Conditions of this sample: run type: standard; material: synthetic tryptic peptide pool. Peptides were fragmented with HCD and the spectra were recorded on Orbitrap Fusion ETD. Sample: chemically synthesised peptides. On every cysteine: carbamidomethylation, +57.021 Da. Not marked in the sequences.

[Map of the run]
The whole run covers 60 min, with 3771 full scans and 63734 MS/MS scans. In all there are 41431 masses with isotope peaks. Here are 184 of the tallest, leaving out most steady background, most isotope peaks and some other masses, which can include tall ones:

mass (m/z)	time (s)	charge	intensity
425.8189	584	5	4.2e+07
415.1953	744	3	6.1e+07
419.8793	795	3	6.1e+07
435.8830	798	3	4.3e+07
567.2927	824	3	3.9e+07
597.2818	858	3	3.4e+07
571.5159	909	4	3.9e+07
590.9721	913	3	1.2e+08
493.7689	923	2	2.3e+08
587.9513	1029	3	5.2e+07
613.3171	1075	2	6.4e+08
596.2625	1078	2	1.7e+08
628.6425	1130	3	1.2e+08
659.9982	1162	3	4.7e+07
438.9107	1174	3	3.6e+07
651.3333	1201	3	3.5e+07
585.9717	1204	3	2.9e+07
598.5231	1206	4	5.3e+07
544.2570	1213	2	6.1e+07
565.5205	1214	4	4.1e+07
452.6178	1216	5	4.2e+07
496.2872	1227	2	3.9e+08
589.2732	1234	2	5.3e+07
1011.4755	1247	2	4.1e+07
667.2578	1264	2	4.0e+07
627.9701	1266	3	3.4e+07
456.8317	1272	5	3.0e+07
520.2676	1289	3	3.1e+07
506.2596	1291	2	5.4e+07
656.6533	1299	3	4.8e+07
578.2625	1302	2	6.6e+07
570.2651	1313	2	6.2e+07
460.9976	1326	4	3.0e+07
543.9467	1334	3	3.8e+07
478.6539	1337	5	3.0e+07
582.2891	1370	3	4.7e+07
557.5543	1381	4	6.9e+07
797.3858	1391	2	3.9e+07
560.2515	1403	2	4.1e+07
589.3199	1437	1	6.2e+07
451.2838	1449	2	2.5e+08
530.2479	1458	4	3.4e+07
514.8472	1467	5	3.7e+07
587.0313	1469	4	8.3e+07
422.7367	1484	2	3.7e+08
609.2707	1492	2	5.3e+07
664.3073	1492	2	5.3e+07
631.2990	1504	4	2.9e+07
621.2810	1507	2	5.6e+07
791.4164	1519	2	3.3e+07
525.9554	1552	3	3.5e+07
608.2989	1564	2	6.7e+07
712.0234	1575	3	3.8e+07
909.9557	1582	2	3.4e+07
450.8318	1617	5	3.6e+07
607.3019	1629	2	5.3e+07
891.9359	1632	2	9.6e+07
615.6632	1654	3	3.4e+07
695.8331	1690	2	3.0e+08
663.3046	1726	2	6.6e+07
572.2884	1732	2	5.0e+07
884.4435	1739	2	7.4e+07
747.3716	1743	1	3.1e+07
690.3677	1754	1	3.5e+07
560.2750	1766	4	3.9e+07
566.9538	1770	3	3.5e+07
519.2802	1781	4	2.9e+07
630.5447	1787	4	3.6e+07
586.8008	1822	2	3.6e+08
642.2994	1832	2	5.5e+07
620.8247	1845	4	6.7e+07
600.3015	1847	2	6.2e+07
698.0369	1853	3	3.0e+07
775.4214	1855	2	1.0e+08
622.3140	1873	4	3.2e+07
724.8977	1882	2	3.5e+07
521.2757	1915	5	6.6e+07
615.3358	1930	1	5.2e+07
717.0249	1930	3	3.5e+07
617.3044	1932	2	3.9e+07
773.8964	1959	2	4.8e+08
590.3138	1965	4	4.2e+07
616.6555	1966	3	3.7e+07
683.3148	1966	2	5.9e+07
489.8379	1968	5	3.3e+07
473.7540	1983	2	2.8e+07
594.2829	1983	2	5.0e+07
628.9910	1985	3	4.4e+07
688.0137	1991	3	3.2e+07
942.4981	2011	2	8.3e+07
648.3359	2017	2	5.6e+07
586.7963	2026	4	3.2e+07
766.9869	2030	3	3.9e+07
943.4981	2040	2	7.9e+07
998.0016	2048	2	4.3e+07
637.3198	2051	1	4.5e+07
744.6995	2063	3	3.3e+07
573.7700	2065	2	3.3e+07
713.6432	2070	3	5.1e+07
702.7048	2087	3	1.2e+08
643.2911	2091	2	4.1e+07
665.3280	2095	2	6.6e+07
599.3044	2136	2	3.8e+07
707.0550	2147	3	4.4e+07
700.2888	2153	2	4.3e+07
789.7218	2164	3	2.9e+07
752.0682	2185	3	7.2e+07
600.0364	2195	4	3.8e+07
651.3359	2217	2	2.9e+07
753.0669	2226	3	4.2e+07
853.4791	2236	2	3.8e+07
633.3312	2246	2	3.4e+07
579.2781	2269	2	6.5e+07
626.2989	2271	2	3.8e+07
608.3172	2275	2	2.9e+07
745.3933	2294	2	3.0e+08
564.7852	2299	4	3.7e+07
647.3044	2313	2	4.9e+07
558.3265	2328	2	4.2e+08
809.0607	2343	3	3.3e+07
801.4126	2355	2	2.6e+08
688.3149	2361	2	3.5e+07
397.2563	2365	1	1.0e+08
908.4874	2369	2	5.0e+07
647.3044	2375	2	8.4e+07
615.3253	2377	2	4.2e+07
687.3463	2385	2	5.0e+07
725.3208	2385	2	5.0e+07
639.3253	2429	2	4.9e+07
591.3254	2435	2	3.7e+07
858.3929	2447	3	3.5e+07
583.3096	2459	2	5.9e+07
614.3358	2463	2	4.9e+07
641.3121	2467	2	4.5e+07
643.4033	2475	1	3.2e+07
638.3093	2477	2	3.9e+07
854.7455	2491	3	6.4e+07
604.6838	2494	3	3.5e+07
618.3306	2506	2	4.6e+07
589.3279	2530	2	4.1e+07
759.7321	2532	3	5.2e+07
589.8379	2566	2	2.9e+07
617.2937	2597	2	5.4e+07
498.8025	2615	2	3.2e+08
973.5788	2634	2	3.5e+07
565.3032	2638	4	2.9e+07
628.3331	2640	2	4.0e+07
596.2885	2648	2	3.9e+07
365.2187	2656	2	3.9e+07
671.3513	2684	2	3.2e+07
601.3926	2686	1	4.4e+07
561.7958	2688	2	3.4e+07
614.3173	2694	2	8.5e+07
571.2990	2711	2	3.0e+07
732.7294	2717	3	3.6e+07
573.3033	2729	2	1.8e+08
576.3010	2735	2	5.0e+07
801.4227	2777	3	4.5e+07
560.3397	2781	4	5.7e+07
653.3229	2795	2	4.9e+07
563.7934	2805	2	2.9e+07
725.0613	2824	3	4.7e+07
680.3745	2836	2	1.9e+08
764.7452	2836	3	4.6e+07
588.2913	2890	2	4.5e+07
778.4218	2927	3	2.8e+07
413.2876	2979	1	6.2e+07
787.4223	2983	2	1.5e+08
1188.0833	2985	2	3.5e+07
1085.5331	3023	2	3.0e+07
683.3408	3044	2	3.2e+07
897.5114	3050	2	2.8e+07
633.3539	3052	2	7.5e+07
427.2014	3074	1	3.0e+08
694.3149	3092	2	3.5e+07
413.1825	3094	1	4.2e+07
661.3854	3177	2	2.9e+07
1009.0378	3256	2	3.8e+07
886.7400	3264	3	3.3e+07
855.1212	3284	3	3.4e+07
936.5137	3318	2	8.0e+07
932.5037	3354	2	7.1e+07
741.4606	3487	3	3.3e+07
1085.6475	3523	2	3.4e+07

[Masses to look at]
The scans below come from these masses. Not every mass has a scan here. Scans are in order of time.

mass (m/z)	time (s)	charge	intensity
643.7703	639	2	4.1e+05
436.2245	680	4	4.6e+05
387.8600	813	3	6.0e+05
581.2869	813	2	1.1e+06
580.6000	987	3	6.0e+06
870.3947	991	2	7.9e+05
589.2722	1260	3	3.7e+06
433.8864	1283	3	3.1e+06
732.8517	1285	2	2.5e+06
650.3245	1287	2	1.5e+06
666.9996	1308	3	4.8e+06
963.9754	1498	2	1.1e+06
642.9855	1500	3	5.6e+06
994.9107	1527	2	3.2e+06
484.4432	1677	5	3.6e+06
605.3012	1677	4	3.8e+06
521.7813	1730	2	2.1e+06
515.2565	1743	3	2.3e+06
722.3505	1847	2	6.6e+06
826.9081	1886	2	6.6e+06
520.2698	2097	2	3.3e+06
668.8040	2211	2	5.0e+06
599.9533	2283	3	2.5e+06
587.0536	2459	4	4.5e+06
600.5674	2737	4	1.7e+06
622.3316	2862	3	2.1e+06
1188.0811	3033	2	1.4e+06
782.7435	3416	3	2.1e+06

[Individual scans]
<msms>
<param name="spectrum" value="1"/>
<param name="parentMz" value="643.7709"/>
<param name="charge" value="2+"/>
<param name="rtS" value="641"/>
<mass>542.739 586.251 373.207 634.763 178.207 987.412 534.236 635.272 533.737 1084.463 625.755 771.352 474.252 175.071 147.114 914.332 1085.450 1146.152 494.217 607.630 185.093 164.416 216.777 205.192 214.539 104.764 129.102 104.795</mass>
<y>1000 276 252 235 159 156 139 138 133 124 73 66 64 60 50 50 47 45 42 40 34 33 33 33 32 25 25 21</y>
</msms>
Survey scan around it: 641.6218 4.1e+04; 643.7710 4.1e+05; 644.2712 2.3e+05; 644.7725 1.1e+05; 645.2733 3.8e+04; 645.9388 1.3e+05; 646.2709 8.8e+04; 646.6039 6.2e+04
Leading candidate: DSPSECHTPEK (near certain, 99%)
Peak assignments: 129.102 is y1-18; 147.114 is y1; 175.071 is a2; 185.093 is internal SP; 373.207 is y3; 474.252 is y4; 494.217 is y8(2+); 533.737 is y9-18(2+); 534.236 is y9-17(2+); 542.739 is y9(2+); 586.251 is y10(2+); 634.763 is precursor-18(2+); 635.272 is precursor-17(2+); 771.352 is y6; 914.332 is b8; 987.412 is y8; 1084.463 is y9; 1085.450 is y9 13C

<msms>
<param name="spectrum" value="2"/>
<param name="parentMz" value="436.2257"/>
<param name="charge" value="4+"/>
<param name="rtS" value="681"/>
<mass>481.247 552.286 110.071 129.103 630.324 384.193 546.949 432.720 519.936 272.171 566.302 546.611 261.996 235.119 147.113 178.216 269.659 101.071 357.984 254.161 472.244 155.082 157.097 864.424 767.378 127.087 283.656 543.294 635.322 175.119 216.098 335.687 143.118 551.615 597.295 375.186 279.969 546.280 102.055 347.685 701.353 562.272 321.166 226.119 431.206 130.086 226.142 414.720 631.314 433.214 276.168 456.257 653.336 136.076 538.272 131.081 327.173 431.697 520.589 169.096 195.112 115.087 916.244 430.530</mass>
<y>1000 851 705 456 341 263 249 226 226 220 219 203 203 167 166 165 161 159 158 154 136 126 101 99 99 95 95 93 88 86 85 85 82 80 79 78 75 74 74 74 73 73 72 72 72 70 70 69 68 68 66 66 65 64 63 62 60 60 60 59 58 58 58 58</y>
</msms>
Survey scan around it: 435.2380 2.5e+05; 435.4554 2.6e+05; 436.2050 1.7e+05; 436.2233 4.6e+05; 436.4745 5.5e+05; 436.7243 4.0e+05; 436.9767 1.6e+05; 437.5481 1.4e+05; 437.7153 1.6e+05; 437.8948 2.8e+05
Leading candidate: SPRPQSQPPHSSPSPR (near certain, 99%)
Peak assignments: 101.071 is imm(Q); 110.071 is imm(H); 157.097 is a2; 175.119 is y1; 195.112 is internal PP; 216.098 is internal QS; 226.119 is internal PQ; 235.119 is internal PH; 254.161 is y2-18; 272.171 is y2; 283.656 is b5(2+); 321.166 is y9(3+); 327.173 is b6(2+); 375.186 is y7-18(2+); 384.193 is y7(2+); 432.720 is y8(2+); 433.214 is y8(2+) 13C; 456.257 is y4; 472.244 is y9-18(2+); 481.247 is y9(2+); 519.936 is y14(3+); 543.294 is y5; 552.286 is y15(3+); 566.302 is b5; 630.324 is y6; 635.322 is b6-18; 653.336 is b6; 701.353 is y13(2+); 767.378 is y7; 864.424 is y8

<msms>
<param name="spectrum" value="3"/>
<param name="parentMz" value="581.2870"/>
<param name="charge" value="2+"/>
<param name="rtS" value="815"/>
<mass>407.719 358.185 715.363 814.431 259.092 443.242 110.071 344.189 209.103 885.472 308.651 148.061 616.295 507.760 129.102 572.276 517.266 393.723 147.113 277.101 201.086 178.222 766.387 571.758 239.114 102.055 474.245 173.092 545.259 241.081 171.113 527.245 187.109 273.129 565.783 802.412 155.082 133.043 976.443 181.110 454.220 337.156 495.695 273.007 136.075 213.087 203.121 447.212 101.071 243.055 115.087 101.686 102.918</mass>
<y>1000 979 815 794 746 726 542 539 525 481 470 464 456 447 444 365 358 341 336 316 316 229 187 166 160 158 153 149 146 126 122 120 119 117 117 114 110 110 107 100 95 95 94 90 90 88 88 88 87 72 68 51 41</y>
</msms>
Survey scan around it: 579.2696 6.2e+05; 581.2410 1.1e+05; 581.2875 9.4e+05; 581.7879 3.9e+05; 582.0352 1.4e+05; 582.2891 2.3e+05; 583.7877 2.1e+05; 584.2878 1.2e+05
Leading candidate: AHQAHAVVAEE (near certain, 99%)
Peak assignments: 101.071 is imm(Q); 102.055 is imm(E); 110.071 is imm(H); 148.061 is y1; 171.113 is internal AV; 173.092 is internal AE-28; 181.110 is a2; 201.086 is internal AE; 209.103 is b2; 259.092 is y2-18; 273.129 is b5(2+); 277.101 is y2; 308.651 is b6(2+); 337.156 is internal HQA; 358.185 is b7(2+); 407.719 is b8(2+); 443.242 is b9(2+); 447.212 is y4; 507.760 is b10(2+); 517.266 is a5; 527.245 is b5-18; 545.259 is b5; 572.276 is precursor-18(2+); 616.295 is b6; 715.363 is b7; 814.431 is b8; 885.472 is b9

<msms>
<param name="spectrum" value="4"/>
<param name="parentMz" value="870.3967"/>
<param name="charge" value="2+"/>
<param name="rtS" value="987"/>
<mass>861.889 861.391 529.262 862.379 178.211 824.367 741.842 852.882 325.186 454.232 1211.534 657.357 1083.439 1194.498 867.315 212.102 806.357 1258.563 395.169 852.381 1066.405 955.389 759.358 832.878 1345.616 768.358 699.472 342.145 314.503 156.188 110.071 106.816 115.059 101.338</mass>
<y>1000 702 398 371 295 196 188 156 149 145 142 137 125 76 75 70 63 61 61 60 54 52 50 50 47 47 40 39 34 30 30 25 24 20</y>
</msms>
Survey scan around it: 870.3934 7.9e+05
Leading candidate: QEHSGSEEAQKPNLEG (near certain, 99%)
Peak assignments: 110.071 is imm(H); 212.102 is internal PN; 325.186 is internal PNL; 395.169 is b3; 454.232 is internal PNLE; 529.262 is y5; 657.357 is y6; 741.842 is y14(2+); 759.358 is b14-18(2+); 768.358 is b14(2+); 806.357 is y15(2+); 824.367 is b15-17(2+); 832.878 is b15(2+); 861.391 is precursor-18(2+); 861.889 is precursor-17(2+); 862.379 is precursor-17(2+) 13C; 867.315 is b8-17; 955.389 is b9; 1066.405 is b10-17; 1083.439 is b10; 1194.498 is b11-17; 1211.534 is b11; 1258.563 is y12; 1345.616 is y13

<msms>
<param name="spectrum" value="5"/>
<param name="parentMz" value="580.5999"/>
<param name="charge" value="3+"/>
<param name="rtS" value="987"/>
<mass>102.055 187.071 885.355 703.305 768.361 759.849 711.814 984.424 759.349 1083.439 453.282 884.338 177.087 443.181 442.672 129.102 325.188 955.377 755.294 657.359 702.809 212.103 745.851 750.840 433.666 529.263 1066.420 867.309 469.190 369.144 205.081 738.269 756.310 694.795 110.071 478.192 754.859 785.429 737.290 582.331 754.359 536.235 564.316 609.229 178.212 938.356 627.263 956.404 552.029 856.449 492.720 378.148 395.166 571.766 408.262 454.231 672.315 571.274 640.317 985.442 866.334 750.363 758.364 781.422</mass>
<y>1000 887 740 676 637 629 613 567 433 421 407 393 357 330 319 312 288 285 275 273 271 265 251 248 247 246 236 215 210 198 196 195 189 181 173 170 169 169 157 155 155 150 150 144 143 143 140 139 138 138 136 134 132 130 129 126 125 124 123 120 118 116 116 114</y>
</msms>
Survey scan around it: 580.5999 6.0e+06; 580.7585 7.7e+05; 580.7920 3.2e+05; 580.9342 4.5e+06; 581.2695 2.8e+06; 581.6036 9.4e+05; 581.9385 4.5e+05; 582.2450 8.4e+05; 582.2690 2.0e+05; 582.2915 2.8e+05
Same neutral mass as scan 4, in a different charge state and at about the same time. The peaks in common include that scan's b3, b9, b10, b14(2+), y5 and y6.
Leading candidate: QEHSGSEEAQKPNLEG (near certain, 99%)
Peak assignments: 102.055 is imm(E); 110.071 is imm(H); 187.071 is y2-18; 205.081 is y2; 212.103 is internal PN; 325.188 is internal PNL; 369.144 is b7-18(2+); 378.148 is b7(2+); 395.166 is b3; 433.666 is b8-18(2+); 442.672 is b8(2+); 443.181 is b8(2+) 13C; 453.282 is internal KPNL; 454.231 is internal PNLE; 469.190 is b9-18(2+); 478.192 is b9(2+); 529.263 is y5; 609.229 is b6-17; 640.317 is y6-17; 657.359 is y6; 702.809 is b13-18(2+); 703.305 is b13-17(2+); 711.814 is b13(2+); 737.290 is b7-18; 738.269 is b7-17; 755.294 is b7; 759.349 is b14-18(2+); 759.849 is b14-17(2+); 768.361 is b14(2+); 785.429 is y7; 856.449 is y8; 866.334 is b8-18; 867.309 is b8-17; 884.338 is b8; 938.356 is b9-17; 955.377 is b9; 1066.420 is b10-17; 1083.439 is b10

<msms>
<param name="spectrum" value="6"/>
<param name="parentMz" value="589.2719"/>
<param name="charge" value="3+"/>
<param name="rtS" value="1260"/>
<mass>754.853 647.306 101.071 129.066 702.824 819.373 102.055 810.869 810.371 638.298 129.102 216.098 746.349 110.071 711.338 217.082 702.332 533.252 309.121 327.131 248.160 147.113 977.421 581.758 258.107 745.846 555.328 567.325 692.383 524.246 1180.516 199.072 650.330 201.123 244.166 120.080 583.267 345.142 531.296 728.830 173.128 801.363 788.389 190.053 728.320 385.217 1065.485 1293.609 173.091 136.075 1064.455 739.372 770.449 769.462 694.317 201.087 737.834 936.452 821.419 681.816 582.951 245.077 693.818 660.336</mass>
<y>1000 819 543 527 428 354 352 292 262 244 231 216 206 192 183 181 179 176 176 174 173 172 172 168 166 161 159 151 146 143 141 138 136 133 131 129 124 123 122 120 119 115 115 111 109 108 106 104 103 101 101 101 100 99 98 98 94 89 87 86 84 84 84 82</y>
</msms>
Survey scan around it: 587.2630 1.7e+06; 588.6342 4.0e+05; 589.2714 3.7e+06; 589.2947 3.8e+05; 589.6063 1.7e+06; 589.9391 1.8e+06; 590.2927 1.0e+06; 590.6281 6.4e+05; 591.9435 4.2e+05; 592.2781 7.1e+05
Leading candidate: GAESQLDEDEHGLHTK (near certain, 99%)
Peak assignments: 101.071 is a2; 102.055 is imm(E); 110.071 is imm(H); 129.066 is b2; 129.102 is y1-18; 147.113 is y1; 173.091 is internal AE-28; 199.072 is internal ES-18; 201.087 is internal AE; 216.098 is internal SQ; 217.082 is internal ES; 245.077 is internal DE; 248.160 is y2; 258.107 is b3; 327.131 is b4-18; 345.142 is b4; 385.217 is y3; 524.246 is y9-18(2+); 533.252 is y9(2+); 555.328 is y5; 581.758 is y10-18(2+); 583.267 is precursor-18(3+); 638.298 is y11-18(2+); 647.306 is y11(2+); 692.383 is y6; 702.332 is y12-18(2+); 702.824 is y12-17(2+); 711.338 is y12(2+); 745.846 is y13-18(2+); 746.349 is y13-17(2+); 754.853 is y13(2+); 810.869 is y14-17(2+); 819.373 is y14(2+); 821.419 is y7; 936.452 is y8; 1065.485 is y9; 1180.516 is y10; 1293.609 is y11

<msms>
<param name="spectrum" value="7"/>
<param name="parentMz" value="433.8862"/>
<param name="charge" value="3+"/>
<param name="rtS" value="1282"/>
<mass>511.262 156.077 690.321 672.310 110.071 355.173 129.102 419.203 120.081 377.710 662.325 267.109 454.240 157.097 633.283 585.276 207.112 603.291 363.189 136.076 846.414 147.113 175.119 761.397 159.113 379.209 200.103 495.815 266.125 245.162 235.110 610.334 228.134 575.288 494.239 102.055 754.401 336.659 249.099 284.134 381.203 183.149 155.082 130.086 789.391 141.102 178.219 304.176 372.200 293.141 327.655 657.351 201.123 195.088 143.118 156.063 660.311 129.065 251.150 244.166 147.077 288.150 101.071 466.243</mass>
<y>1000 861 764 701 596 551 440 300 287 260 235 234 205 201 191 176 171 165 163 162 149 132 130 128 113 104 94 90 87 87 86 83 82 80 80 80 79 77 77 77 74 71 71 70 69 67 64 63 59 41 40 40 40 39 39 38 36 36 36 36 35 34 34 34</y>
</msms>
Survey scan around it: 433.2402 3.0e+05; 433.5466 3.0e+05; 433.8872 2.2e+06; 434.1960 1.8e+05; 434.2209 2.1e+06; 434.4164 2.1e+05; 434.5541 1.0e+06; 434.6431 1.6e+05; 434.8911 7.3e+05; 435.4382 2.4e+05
Leading candidate: FRDPSSVGVAQH (near certain, 99%)
Peak assignments: 101.071 is imm(Q); 110.071 is imm(H); 120.081 is imm(F); 129.102 is internal VG-28; 156.077 is y1; 157.097 is internal VG; 200.103 is internal AQ; 228.134 is internal GVA; 266.125 is y2-18; 267.109 is y2-17; 284.134 is y2; 293.141 is b5-18(2+); 304.176 is b2; 336.659 is b6-18(2+); 355.173 is y3; 419.203 is b3; 454.240 is y4; 494.239 is y5-17; 511.262 is y5; 575.288 is a5; 585.276 is b5-18; 603.291 is b5; 610.334 is y6; 662.325 is a6; 672.310 is b6-18; 690.321 is b6; 761.397 is a7; 789.391 is b7; 846.414 is b8

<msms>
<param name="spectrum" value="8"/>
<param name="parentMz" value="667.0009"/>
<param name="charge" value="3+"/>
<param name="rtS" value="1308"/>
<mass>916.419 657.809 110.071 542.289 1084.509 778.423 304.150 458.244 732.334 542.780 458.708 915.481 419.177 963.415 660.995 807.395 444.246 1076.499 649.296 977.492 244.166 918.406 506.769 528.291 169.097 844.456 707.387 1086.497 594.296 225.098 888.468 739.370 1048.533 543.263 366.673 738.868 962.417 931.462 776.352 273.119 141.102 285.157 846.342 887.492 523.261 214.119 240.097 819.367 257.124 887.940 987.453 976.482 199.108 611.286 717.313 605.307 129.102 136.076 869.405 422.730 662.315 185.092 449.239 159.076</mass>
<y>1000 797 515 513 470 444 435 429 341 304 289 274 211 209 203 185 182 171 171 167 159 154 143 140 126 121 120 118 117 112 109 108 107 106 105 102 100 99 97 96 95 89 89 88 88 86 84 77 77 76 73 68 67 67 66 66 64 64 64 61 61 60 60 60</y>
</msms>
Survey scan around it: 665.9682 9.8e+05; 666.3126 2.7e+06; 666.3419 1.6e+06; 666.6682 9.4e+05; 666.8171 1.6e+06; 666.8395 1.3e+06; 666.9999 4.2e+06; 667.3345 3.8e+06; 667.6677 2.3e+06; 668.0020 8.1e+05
Leading candidate: ASNLHALAHPAPSPGSCSPK (near certain, 99%)
Peak assignments: 110.071 is imm(H); 129.102 is y1-18; 141.102 is internal PA-28; 159.076 is b2; 169.097 is internal PA; 185.092 is internal PS; 244.166 is y2; 273.119 is b3; 366.673 is y7(2+); 449.239 is b9-18(2+); 458.244 is b9(2+); 458.708 is y9(2+); 506.769 is b10(2+); 523.261 is b5; 542.289 is b11(2+); 594.296 is b6; 611.286 is y12(2+); 660.995 is precursor-18(3+); 707.387 is b7; 732.334 is y7; 738.868 is y15(2+); 739.370 is y15(2+) 13C; 778.423 is b8; 807.395 is y16(2+); 819.367 is y8; 869.405 is b18-18(2+); 887.492 is a9; 915.481 is b9; 916.419 is y9; 987.453 is y10; 1084.509 is y11

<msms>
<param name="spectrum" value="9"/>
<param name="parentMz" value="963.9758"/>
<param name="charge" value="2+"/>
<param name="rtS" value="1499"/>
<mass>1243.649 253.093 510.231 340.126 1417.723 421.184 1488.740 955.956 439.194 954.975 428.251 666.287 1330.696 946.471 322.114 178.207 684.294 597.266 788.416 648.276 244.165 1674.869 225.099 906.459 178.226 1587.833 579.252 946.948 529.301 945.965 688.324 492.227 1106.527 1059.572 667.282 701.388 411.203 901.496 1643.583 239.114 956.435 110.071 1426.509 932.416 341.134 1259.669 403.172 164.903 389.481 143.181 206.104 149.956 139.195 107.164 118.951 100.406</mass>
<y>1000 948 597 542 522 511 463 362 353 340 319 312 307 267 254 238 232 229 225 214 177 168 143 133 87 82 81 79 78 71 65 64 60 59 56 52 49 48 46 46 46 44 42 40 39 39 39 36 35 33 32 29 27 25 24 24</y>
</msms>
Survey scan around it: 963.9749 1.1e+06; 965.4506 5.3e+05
Leading candidate: DHSVASSPSSAISTATPSPK (near certain, 99%)
Peak assignments: 110.071 is imm(H); 225.099 is a2; 244.165 is y2; 253.093 is b2; 322.114 is b3-18; 340.126 is b3; 341.134 is b3 13C; 411.203 is a4; 421.184 is b4-18; 428.251 is y4; 439.194 is b4; 492.227 is b5-18; 510.231 is b5; 529.301 is y5; 579.252 is b6-18; 597.266 is b6; 666.287 is b7-18; 667.282 is b7-18 13C; 684.294 is b7; 701.388 is y7; 788.416 is y8; 901.496 is y9; 906.459 is y19(2+); 954.975 is precursor-18(2+); 1059.572 is y11; 1243.649 is y13; 1330.696 is y14; 1417.723 is y15; 1488.740 is y16; 1587.833 is y17; 1674.869 is y18

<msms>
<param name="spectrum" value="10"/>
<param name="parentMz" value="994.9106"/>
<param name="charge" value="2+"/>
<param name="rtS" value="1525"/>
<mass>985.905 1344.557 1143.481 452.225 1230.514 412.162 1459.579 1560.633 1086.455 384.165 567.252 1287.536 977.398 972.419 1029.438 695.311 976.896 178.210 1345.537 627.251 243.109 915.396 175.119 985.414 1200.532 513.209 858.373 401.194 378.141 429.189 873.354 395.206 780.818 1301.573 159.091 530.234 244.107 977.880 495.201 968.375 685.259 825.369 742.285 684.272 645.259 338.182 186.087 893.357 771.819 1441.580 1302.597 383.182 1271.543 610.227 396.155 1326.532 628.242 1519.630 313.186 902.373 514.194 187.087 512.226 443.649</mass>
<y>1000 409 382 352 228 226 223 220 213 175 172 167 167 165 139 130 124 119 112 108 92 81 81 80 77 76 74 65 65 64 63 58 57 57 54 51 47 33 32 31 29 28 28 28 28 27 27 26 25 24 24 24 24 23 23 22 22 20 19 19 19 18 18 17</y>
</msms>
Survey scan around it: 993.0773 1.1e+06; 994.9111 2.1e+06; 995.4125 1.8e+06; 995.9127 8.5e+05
Leading candidate: QGGWTDGGSGGGGGYQDGGYR (near certain, 99%)
Peak assignments: 159.091 is imm(W); 175.119 is y1; 186.087 is b2; 243.109 is b3; 244.107 is internal GW; 338.182 is y2; 395.206 is y3; 401.194 is a4; 412.162 is b4-17; 429.189 is b4; 452.225 is y4; 512.226 is b5-18; 513.209 is b5-17; 530.234 is b5; 567.252 is y5; 627.251 is b6-18; 628.242 is b6-17; 645.259 is b6; 684.272 is b7-18; 685.259 is b7-17; 695.311 is y6; 742.285 is b8-17; 771.819 is y17-18(2+); 780.818 is y17(2+); 858.373 is y7; 893.357 is y19-18(2+); 902.373 is y19(2+); 915.396 is y8; 972.419 is y9; 985.905 is precursor-18(2+); 1029.438 is y10; 1086.455 is y11; 1143.481 is y12; 1230.514 is y13; 1287.536 is y14; 1344.557 is y15; 1441.580 is y16-18; 1459.579 is y16; 1560.633 is y17

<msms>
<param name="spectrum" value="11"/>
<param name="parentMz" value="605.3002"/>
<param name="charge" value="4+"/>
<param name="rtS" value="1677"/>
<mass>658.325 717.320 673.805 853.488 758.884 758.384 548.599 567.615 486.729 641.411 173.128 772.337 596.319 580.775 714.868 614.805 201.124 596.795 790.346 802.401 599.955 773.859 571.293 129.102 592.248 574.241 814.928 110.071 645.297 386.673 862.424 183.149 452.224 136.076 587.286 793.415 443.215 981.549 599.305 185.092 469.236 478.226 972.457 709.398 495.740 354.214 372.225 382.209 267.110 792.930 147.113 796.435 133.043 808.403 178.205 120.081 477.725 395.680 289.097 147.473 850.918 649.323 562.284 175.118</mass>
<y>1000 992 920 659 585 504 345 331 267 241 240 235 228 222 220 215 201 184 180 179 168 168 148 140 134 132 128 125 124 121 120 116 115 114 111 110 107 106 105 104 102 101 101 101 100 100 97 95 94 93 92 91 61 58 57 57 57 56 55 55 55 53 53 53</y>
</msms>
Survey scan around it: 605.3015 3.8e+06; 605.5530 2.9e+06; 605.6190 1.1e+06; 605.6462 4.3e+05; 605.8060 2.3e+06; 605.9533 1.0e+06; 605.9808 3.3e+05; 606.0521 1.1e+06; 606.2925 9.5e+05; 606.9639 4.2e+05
Leading candidate: EHHSTPTISLSSCQPDLRPAGK (near certain, 99%)
Peak assignments: 110.071 is imm(H); 129.102 is y1-18; 133.043 is imm(C(cam)); 147.113 is y1; 173.128 is internal IS-28; 201.124 is internal IS; 267.110 is b2; 289.097 is internal CQ; 354.214 is y4-18; 372.225 is y4; 386.673 is b7-18(2+); 395.680 is b7(2+); 443.215 is b8-18(2+); 452.224 is b8(2+); 486.729 is b9-18(2+); 495.740 is b9(2+); 562.284 is y10-18(2+); 571.293 is y10(2+); 574.241 is b5-18; 592.248 is b5; 614.805 is y11(2+); 641.411 is y6; 649.323 is y12-18(2+); 658.325 is y12(2+); 714.868 is y13(2+); 758.384 is y14(2+); 758.884 is y14(2+) 13C; 772.337 is b7-18; 790.346 is b7; 814.928 is y15(2+); 853.488 is y8; 972.457 is b9-18; 981.549 is y9

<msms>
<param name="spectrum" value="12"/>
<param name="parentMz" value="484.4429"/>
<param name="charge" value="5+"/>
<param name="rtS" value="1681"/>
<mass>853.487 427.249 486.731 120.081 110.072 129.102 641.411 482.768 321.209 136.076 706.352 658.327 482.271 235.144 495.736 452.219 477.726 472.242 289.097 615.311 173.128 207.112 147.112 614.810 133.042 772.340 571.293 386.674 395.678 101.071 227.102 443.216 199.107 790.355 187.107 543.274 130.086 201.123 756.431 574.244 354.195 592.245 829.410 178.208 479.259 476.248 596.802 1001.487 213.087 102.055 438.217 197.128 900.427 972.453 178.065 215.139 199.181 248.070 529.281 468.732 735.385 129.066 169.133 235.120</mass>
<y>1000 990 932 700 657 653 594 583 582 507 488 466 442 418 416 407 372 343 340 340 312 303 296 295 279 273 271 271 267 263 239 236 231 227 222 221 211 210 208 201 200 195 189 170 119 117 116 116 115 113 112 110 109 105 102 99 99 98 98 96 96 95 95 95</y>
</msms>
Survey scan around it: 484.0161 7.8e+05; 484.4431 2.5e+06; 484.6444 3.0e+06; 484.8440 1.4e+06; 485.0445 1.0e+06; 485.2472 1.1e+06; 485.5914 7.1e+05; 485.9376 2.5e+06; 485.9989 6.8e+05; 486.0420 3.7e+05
The same neutral mass as scan 11, in a different charge state and at about the same time. Shared peaks include scan 11's b8(2+), b9(2+), y1, y6, y8, y10(2+), y11(2+) and y12(2+).
Leading candidate: EHHSTPTISLSSCQPDLRPAGK (near certain, 99%)
Peak assignments: 101.071 is imm(Q); 102.055 is a1; 110.072 is imm(H); 129.066 is internal AG; 129.102 is y1-18; 130.086 is y1-17; 133.042 is imm(C(cam)); 147.112 is y1; 173.128 is internal IS-28; 187.107 is y2-17; 197.128 is internal TI-18; 199.107 is internal TP; 201.123 is internal IS; 213.087 is internal PD; 215.139 is internal TI; 248.070 is internal SC; 289.097 is internal CQ; 321.209 is y6(2+); 386.674 is b7-18(2+); 395.678 is b7(2+); 427.249 is y8(2+); 443.216 is b8-18(2+); 452.219 is b8(2+); 482.271 is y9-18(2+); 482.768 is y9-17(2+); 486.731 is b9-18(2+); 495.736 is b9(2+); 543.274 is b10-18(2+); 571.293 is y10(2+); 574.244 is b5-18; 592.245 is b5; 614.810 is y11(2+); 615.311 is y11(2+) 13C; 641.411 is y6; 658.327 is y12(2+); 706.352 is y13-17(2+); 756.431 is y7; 772.340 is b7-18; 790.355 is b7; 853.487 is y8; 972.453 is b9-18

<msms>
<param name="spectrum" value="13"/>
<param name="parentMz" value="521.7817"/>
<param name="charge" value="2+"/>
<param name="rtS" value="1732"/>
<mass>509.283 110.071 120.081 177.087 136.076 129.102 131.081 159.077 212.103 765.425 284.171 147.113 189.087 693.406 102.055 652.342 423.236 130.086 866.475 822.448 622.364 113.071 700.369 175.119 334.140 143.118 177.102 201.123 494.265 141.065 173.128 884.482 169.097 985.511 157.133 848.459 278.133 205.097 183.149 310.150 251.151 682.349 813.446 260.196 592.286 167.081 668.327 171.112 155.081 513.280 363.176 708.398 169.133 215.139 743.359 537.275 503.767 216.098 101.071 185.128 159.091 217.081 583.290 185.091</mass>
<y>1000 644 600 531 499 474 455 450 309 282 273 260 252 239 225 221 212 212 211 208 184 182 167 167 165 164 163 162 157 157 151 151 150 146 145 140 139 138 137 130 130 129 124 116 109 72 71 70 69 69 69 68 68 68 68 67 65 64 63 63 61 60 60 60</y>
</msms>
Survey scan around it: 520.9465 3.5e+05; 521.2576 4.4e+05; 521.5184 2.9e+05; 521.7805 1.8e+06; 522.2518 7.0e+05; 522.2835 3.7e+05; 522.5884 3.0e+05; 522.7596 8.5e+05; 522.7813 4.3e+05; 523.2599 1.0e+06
Leading candidate: GTAITHALTSA (near certain, 99%)
Peak assignments: 110.071 is imm(H); 131.081 is a2; 141.065 is b2-18; 159.077 is b2; 177.087 is y2; 212.103 is b3-18; 278.133 is y3; 310.150 is internal THA; 423.236 is internal AITH; 652.342 is b7; 682.349 is y7-18; 700.369 is y7; 765.425 is b8; 813.446 is y8; 848.459 is b9-18; 866.475 is b9; 884.482 is y9

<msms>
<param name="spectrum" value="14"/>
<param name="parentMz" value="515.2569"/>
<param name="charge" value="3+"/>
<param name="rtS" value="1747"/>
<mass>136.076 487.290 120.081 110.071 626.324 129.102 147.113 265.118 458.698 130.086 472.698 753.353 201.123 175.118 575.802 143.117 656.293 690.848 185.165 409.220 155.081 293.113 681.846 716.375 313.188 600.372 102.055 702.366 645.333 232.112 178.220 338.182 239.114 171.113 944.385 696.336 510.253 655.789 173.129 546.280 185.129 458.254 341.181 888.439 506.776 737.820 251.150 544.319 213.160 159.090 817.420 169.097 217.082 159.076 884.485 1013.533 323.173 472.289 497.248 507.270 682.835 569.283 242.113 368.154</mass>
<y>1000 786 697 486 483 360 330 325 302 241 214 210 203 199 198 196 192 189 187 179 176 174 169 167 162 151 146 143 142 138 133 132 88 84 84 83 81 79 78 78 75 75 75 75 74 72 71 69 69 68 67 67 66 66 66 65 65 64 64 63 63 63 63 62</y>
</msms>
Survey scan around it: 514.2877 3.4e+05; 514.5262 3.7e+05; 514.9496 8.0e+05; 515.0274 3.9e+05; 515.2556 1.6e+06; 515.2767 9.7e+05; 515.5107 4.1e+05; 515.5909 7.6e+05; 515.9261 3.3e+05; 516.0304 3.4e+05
Leading candidate: YETHEFHLPSGVK (near certain, 99%)
Peak assignments: 102.055 is imm(E); 110.071 is imm(H); 120.081 is imm(F); 129.102 is y1-18; 130.086 is y1-17; 136.076 is imm(Y); 147.113 is y1; 239.114 is internal TH; 242.113 is internal PSG; 251.150 is internal HL; 265.118 is a2; 293.113 is b2; 341.181 is internal PSGV; 368.154 is internal ETH; 472.698 is b7(2+); 487.290 is y5; 507.270 is y9(2+); 575.802 is y10(2+); 600.372 is y6; 626.324 is y11(2+); 681.846 is y12-18(2+); 690.848 is y12(2+); 884.485 is y8; 944.385 is b7; 1013.533 is y9

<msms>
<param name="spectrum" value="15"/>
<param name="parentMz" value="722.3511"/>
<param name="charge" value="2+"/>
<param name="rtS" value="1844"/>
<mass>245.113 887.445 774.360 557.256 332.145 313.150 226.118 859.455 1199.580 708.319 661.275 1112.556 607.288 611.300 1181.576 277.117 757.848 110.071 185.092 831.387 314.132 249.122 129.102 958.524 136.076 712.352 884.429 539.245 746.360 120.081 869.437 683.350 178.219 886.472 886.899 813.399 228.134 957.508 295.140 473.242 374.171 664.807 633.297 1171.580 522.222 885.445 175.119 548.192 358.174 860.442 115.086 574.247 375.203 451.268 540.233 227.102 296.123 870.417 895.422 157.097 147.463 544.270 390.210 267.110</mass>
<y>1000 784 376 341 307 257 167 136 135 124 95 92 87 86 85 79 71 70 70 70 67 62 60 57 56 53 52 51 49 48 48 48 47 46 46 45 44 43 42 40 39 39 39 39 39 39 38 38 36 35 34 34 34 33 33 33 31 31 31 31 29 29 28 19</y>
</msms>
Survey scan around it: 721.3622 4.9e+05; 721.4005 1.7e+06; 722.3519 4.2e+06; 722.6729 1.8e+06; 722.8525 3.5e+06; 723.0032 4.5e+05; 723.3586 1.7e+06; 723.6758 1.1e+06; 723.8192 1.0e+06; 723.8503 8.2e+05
Leading candidate: LISHCYIPQSPE (near certain, 99%)
Peak assignments: 110.071 is imm(H); 136.076 is imm(Y); 157.097 is internal SP-28; 185.092 is internal SP; 226.118 is internal PQ; 227.102 is y2-18; 245.113 is y2; 295.140 is internal PQS-18; 313.150 is internal PQS; 314.132 is y3-18; 332.145 is y3; 451.268 is b4; 539.245 is y5-18; 540.233 is y5-17; 548.192 is internal SHCY; 557.256 is y5; 574.247 is internal HCYI; 611.300 is b5; 746.360 is a6; 774.360 is b6; 859.455 is a7; 869.437 is b7-18; 887.445 is b7; 1112.556 is b9; 1171.580 is a10; 1181.576 is b10-18; 1199.580 is b10

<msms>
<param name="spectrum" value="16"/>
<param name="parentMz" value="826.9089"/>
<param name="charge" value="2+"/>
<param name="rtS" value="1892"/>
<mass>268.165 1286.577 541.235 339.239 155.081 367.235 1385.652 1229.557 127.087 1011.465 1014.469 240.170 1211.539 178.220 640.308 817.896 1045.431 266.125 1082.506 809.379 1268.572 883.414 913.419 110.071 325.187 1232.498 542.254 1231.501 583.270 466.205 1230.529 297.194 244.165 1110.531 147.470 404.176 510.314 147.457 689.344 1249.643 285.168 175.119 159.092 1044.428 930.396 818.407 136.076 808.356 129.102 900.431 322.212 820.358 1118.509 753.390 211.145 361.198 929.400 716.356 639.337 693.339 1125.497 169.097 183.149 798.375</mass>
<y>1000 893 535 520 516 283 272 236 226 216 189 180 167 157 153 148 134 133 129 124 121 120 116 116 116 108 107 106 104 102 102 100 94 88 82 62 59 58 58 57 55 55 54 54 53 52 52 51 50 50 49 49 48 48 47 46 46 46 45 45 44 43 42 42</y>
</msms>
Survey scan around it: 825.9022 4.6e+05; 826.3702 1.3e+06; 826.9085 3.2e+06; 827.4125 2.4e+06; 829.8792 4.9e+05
Leading candidate: GPLVGSQTCLVHQAEG (near certain, 99%)
Peak assignments: 110.071 is imm(H); 127.087 is a2; 155.081 is b2; 183.149 is internal PL-28; 211.145 is internal PL; 240.170 is a3; 266.125 is internal HQ; 268.165 is b3; 339.239 is a4; 367.235 is b4; 404.176 is y4; 466.205 is internal HQAE; 541.235 is y5; 639.337 is b7; 640.308 is y6; 689.344 is b13(2+); 693.339 is y13(2+); 716.356 is b14-17(2+); 753.390 is y7; 817.896 is precursor-18(2+); 818.407 is precursor-17(2+); 900.431 is b9; 913.419 is y8; 1014.469 is y9; 1125.497 is y10-17; 1211.539 is y11-18; 1229.557 is y11; 1249.643 is b12; 1268.572 is y12-18; 1286.577 is y12; 1385.652 is y13

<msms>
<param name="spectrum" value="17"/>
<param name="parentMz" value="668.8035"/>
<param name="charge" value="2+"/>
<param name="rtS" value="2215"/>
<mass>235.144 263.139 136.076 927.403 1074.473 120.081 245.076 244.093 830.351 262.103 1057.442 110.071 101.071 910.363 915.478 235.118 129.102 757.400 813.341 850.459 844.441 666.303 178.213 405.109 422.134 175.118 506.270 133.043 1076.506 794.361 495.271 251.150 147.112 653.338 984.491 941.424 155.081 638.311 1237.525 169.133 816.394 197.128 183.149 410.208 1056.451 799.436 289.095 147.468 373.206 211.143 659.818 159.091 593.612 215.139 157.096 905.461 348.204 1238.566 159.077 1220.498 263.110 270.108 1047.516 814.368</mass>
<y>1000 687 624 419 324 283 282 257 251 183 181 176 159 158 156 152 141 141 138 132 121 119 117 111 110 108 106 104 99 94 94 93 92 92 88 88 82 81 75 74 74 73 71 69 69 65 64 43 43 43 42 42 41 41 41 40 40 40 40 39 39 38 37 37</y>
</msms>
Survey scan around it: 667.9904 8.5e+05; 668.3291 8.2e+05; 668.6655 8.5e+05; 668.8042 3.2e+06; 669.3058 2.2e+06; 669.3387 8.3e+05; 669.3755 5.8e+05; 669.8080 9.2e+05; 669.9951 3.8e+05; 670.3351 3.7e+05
Leading candidate: VYFPHLSACQD (near certain, 99%)
Peak assignments: 101.071 is imm(Q); 110.071 is imm(H); 120.081 is imm(F); 133.043 is imm(C(cam)); 136.076 is imm(Y); 159.077 is internal SA; 235.118 is internal PH; 235.144 is a2; 244.093 is y2-18; 245.076 is y2-17; 251.150 is internal HL; 262.103 is y2; 263.110 is y2 13C; 263.139 is b2; 289.095 is internal CQ; 348.204 is internal PHL; 405.109 is y3-17; 410.208 is b3; 422.134 is y3; 495.271 is internal FPHL; 506.270 is internal PHLSA; 666.303 is internal PHLSAC; 757.400 is b6; 813.341 is y7-17; 830.351 is y7; 844.441 is b7; 910.363 is y8-17; 915.478 is b8; 927.403 is y8; 1056.451 is y9-18; 1057.442 is y9-17; 1074.473 is y9; 1220.498 is y10-17; 1237.525 is y10

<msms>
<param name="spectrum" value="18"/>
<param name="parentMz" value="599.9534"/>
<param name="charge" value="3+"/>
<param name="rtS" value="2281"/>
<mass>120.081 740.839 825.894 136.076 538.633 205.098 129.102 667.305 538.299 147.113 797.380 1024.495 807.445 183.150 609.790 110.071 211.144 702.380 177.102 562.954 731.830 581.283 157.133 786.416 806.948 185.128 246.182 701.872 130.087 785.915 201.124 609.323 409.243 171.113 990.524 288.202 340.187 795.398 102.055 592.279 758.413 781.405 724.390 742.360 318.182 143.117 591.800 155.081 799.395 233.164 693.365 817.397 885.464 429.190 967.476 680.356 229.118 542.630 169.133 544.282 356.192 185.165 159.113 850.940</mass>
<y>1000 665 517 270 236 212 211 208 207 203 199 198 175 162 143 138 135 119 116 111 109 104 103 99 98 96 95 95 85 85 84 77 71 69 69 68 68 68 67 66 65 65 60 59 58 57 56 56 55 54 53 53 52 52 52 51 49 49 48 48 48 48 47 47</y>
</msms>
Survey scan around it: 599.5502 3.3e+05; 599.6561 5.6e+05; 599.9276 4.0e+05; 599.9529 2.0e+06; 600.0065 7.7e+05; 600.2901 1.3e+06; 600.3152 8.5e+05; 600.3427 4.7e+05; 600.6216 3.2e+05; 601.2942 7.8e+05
Leading candidate: FGIFDGHGGETAAEYVK (near certain, 99%)
Peak assignments: 102.055 is imm(E); 110.071 is imm(H); 120.081 is imm(F); 129.102 is y1-18; 130.087 is y1-17; 136.076 is imm(Y); 143.117 is internal GI-28; 147.113 is y1; 171.113 is internal GI; 177.102 is a2; 205.098 is b2; 246.182 is y2; 318.182 is b3; 409.243 is y3; 581.283 is y11(2+); 609.323 is y5; 609.790 is y12(2+); 667.305 is y13(2+); 680.356 is y6; 731.830 is y14-18(2+); 740.839 is y14(2+); 781.405 is y7; 797.380 is y15(2+); 825.894 is y16(2+); 967.476 is y9; 1024.495 is y10

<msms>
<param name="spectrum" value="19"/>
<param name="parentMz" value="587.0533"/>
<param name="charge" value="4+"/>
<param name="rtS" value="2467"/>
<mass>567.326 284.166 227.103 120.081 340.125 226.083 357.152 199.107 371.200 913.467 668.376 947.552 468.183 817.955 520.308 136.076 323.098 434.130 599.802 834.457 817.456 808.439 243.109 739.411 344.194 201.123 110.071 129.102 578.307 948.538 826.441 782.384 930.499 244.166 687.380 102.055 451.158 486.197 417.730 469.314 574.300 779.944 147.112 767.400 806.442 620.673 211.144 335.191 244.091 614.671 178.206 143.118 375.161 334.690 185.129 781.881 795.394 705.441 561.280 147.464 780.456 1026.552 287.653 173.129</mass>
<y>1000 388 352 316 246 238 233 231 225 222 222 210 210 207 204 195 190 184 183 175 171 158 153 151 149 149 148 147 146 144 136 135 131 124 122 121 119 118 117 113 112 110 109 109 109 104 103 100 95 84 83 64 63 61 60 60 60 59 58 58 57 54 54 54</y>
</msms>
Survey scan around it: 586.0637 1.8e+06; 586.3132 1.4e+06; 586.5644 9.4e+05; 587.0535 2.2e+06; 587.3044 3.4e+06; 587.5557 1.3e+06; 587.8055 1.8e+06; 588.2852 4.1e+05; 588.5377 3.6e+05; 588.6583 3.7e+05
Leading candidate: ENNQPEPLHLFLSSATPVHSK (near certain, 99%)
Peak assignments: 102.055 is a1; 110.071 is imm(H); 120.081 is imm(F); 129.102 is y1-18; 147.112 is y1; 173.129 is internal LS-28; 199.107 is internal TP; 201.123 is internal LS; 211.144 is internal PL; 226.083 is b2-18; 227.103 is internal PE; 243.109 is internal NQ; 244.091 is b2; 284.166 is y5(2+); 334.690 is y6(2+); 340.125 is b3-18; 357.152 is internal NNQ; 371.200 is y3; 468.183 is b4-18; 486.197 is b4; 567.326 is y5; 574.300 is internal PEPLH; 578.307 is y11-18(2+); 620.673 is y17(3+); 668.376 is y6; 687.380 is internal PEPLHL; 739.411 is y7; 795.394 is b14-17(2+); 808.439 is y8-18; 817.456 is y15(2+); 817.955 is y15(2+) 13C; 826.441 is y8; 913.467 is y9; 930.499 is y17(2+); 1026.552 is y10

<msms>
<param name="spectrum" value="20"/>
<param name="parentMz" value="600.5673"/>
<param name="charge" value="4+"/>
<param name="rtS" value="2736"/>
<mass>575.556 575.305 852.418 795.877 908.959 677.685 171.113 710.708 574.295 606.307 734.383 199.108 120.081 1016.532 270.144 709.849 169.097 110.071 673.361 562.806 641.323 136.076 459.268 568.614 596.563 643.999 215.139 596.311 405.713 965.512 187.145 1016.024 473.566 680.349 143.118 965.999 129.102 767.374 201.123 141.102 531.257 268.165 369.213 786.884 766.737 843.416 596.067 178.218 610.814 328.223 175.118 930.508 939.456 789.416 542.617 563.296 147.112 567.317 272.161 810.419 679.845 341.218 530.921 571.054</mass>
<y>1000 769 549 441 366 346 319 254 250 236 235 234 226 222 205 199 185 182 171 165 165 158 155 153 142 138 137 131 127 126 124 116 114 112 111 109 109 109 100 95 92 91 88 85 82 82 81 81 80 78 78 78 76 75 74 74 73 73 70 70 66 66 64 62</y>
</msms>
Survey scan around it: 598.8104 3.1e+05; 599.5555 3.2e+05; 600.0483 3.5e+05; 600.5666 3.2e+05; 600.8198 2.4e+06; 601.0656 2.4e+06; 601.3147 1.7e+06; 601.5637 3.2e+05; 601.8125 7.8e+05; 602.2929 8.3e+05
Leading candidate: TPAVTLLLGDHGWVEHVDNGIR (near certain, 99%)
Peak assignments: 110.071 is imm(H); 141.102 is internal PA-28; 169.097 is internal PA; 171.113 is a2; 175.118 is y1; 187.145 is internal TL-28; 199.108 is b2; 201.123 is internal VT; 215.139 is internal TL; 268.165 is internal PAV; 270.144 is b3; 272.161 is internal AVT; 328.223 is internal TLL; 341.218 is a4; 369.213 is b4; 405.713 is y7(2+); 459.268 is y4; 473.566 is y12(3+); 530.921 is y14(3+); 531.257 is y14(3+) 13C; 568.614 is y15(3+); 574.295 is y5; 575.305 is y21(4+); 575.556 is y21(4+) 13C; 596.067 is precursor-18(4+); 596.311 is precursor-17(4+); 596.563 is precursor-17(4+) 13C; 606.307 is y16(3+); 641.323 is y11(2+); 643.999 is y17(3+); 673.361 is y6; 677.685 is y18(3+); 709.849 is y12(2+); 710.708 is y19(3+); 734.383 is y20(3+); 766.737 is y21(3+); 767.374 is y13(2+); 795.877 is y14(2+); 810.419 is y7; 843.416 is y15-18(2+); 852.418 is y15(2+); 908.959 is y16(2+); 939.456 is y8; 965.512 is y17(2+); 965.999 is y17(2+) 13C; 1016.024 is y18(2+); 1016.532 is y18(2+) 13C

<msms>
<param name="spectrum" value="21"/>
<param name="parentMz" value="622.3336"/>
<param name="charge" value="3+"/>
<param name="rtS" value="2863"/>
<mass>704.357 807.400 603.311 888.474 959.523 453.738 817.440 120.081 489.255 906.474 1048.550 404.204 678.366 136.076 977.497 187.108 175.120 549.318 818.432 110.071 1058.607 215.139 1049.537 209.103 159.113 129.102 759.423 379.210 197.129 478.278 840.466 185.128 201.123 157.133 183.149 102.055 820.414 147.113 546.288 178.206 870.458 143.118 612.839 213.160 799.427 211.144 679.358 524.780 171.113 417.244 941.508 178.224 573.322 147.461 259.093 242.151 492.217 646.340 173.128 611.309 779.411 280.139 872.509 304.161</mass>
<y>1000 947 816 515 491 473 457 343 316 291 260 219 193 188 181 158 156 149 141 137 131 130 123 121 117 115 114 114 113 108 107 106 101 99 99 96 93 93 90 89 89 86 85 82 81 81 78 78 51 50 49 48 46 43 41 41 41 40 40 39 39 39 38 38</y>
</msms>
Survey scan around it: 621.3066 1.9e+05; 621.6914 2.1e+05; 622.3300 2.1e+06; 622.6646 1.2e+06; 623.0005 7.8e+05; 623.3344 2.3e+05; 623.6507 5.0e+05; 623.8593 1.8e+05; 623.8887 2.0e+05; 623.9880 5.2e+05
Leading candidate: AHAVVAEEVAALTGELER (near certain, 99%)
Peak assignments: 102.055 is imm(E); 110.071 is imm(H); 143.118 is internal AV-28; 157.133 is internal AL-28; 171.113 is internal AV; 175.120 is y1; 185.128 is internal AL; 197.129 is internal LT-18; 209.103 is b2; 215.139 is internal LT; 242.151 is internal VAA; 259.093 is internal EE; 280.139 is b3; 304.161 is y2; 379.210 is b4; 404.204 is b8(2+); 417.244 is y3; 453.738 is b9(2+); 478.278 is b5; 489.255 is b10(2+); 524.780 is b11(2+); 546.288 is y4; 549.318 is b6; 603.311 is y5; 678.366 is b7; 679.358 is b7 13C; 704.357 is y6; 779.411 is a8; 799.427 is y7-18; 807.400 is b8; 817.440 is y7; 818.432 is y7 13C; 820.414 is y16-17(2+); 870.458 is y8-18; 888.474 is y8; 906.474 is b9; 941.508 is y9-18; 959.523 is y9; 977.497 is b10; 1048.550 is b11; 1049.537 is b11 13C; 1058.607 is y10

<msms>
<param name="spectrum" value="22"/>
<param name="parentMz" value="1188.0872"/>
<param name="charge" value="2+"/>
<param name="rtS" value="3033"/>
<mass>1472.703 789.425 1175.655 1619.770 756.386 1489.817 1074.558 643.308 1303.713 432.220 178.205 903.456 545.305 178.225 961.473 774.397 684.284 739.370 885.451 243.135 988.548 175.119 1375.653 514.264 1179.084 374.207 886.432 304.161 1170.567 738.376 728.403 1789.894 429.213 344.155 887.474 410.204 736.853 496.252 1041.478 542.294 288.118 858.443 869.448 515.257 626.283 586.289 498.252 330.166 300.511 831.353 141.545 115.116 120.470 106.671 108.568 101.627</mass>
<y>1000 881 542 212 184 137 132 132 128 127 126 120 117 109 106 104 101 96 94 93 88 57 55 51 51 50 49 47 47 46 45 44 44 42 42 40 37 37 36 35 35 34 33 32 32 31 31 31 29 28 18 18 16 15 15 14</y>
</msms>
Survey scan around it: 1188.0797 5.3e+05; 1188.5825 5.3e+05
Leading candidate: LESQQGLFPGEDLGDPFLQER (near certain, 99%)
Peak assignments: 175.119 is y1; 243.135 is b2; 304.161 is y2; 330.166 is b3; 344.155 is internal SQQ; 432.220 is y3; 545.305 is y4; 586.289 is b5; 626.283 is b6-17; 643.308 is b6; 728.403 is a7; 736.853 is y13(2+); 738.376 is b7-18; 756.386 is b7; 789.425 is y6; 885.451 is b8-18; 886.432 is b8-17; 903.456 is b8; 961.473 is y8; 1074.558 is y9; 1179.084 is precursor-18(2+); 1375.653 is y12; 1472.703 is y13; 1619.770 is y14

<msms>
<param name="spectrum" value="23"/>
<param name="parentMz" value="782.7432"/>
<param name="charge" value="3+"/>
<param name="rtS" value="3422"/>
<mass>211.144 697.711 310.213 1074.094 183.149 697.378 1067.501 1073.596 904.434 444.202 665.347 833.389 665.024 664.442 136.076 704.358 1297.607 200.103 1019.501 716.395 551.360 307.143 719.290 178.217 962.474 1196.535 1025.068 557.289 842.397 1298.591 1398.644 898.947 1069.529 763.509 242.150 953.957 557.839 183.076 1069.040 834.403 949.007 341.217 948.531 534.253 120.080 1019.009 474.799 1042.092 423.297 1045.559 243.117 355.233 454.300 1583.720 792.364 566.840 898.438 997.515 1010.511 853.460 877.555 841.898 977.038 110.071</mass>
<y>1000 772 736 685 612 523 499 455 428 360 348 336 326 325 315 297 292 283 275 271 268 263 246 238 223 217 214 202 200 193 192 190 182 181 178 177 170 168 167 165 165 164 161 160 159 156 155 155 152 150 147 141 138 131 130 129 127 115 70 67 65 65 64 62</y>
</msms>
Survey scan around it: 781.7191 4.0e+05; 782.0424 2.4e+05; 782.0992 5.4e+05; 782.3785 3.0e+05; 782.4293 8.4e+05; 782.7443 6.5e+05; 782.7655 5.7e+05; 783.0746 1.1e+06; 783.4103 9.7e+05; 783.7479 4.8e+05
Leading candidate: PLVLQLVNATTEYAEFLHCK (near certain, 99%)
Peak assignments: 110.071 is imm(H); 120.080 is imm(F); 136.076 is imm(Y); 183.149 is a2; 211.144 is b2; 242.150 is internal LQ; 307.143 is y2; 310.213 is b3; 341.217 is internal VLQ; 355.233 is internal LQL; 423.297 is b4; 444.202 is y3; 454.300 is internal LVLQ; 534.253 is y8(2+); 551.360 is b5; 557.289 is y4; 664.442 is b6; 704.358 is y5; 763.509 is b7; 792.364 is y13(2+); 833.389 is y6; 834.403 is y6 13C; 841.898 is y14(2+); 877.555 is b8; 898.438 is y15(2+); 898.947 is y15(2+) 13C; 904.434 is y7; 953.957 is y16-17(2+); 962.474 is y16(2+); 1010.511 is y17-17(2+); 1019.009 is y17(2+); 1019.501 is y17(2+) 13C; 1067.501 is y8; 1196.535 is y9; 1297.607 is y10; 1298.591 is y10 13C; 1398.644 is y11; 1583.720 is y13

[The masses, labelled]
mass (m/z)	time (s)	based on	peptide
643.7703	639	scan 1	DSPSECHTPEK
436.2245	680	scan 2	SPRPQSQPPHSSPSPR
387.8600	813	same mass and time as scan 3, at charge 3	AHQAHAVVAEE
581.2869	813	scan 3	AHQAHAVVAEE
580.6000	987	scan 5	QEHSGSEEAQKPNLEG
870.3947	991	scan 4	QEHSGSEEAQKPNLEG
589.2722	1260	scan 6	GAESQLDEDEHGLHTK
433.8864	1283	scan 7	FRDPSSVGVAQH
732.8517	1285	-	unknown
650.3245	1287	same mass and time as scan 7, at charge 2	FRDPSSVGVAQH
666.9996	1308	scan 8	ASNLHALAHPAPSPGSCSPK
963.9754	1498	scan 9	DHSVASSPSSAISTATPSPK
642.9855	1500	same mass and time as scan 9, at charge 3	DHSVASSPSSAISTATPSPK
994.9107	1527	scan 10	QGGWTDGGSGGGGGYQDGGYR
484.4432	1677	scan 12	EHHSTPTISLSSCQPDLRPAGK
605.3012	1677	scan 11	EHHSTPTISLSSCQPDLRPAGK
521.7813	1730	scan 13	GTAITHALTSA
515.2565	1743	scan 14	YETHEFHLPSGVK
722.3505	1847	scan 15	LISHCYIPQSPE
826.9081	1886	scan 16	GPLVGSQTCLVHQAEG
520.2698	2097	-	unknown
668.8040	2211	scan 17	VYFPHLSACQD
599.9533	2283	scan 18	FGIFDGHGGETAAEYVK
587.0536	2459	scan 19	ENNQPEPLHLFLSSATPVHSK
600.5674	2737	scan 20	TPAVTLLLGDHGWVEHVDNGIR
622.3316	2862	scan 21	AHAVVAEEVAALTGELER
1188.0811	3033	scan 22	LESQQGLFPGEDLGDPFLQER
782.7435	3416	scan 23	PLVLQLVNATTEYAEFLHCK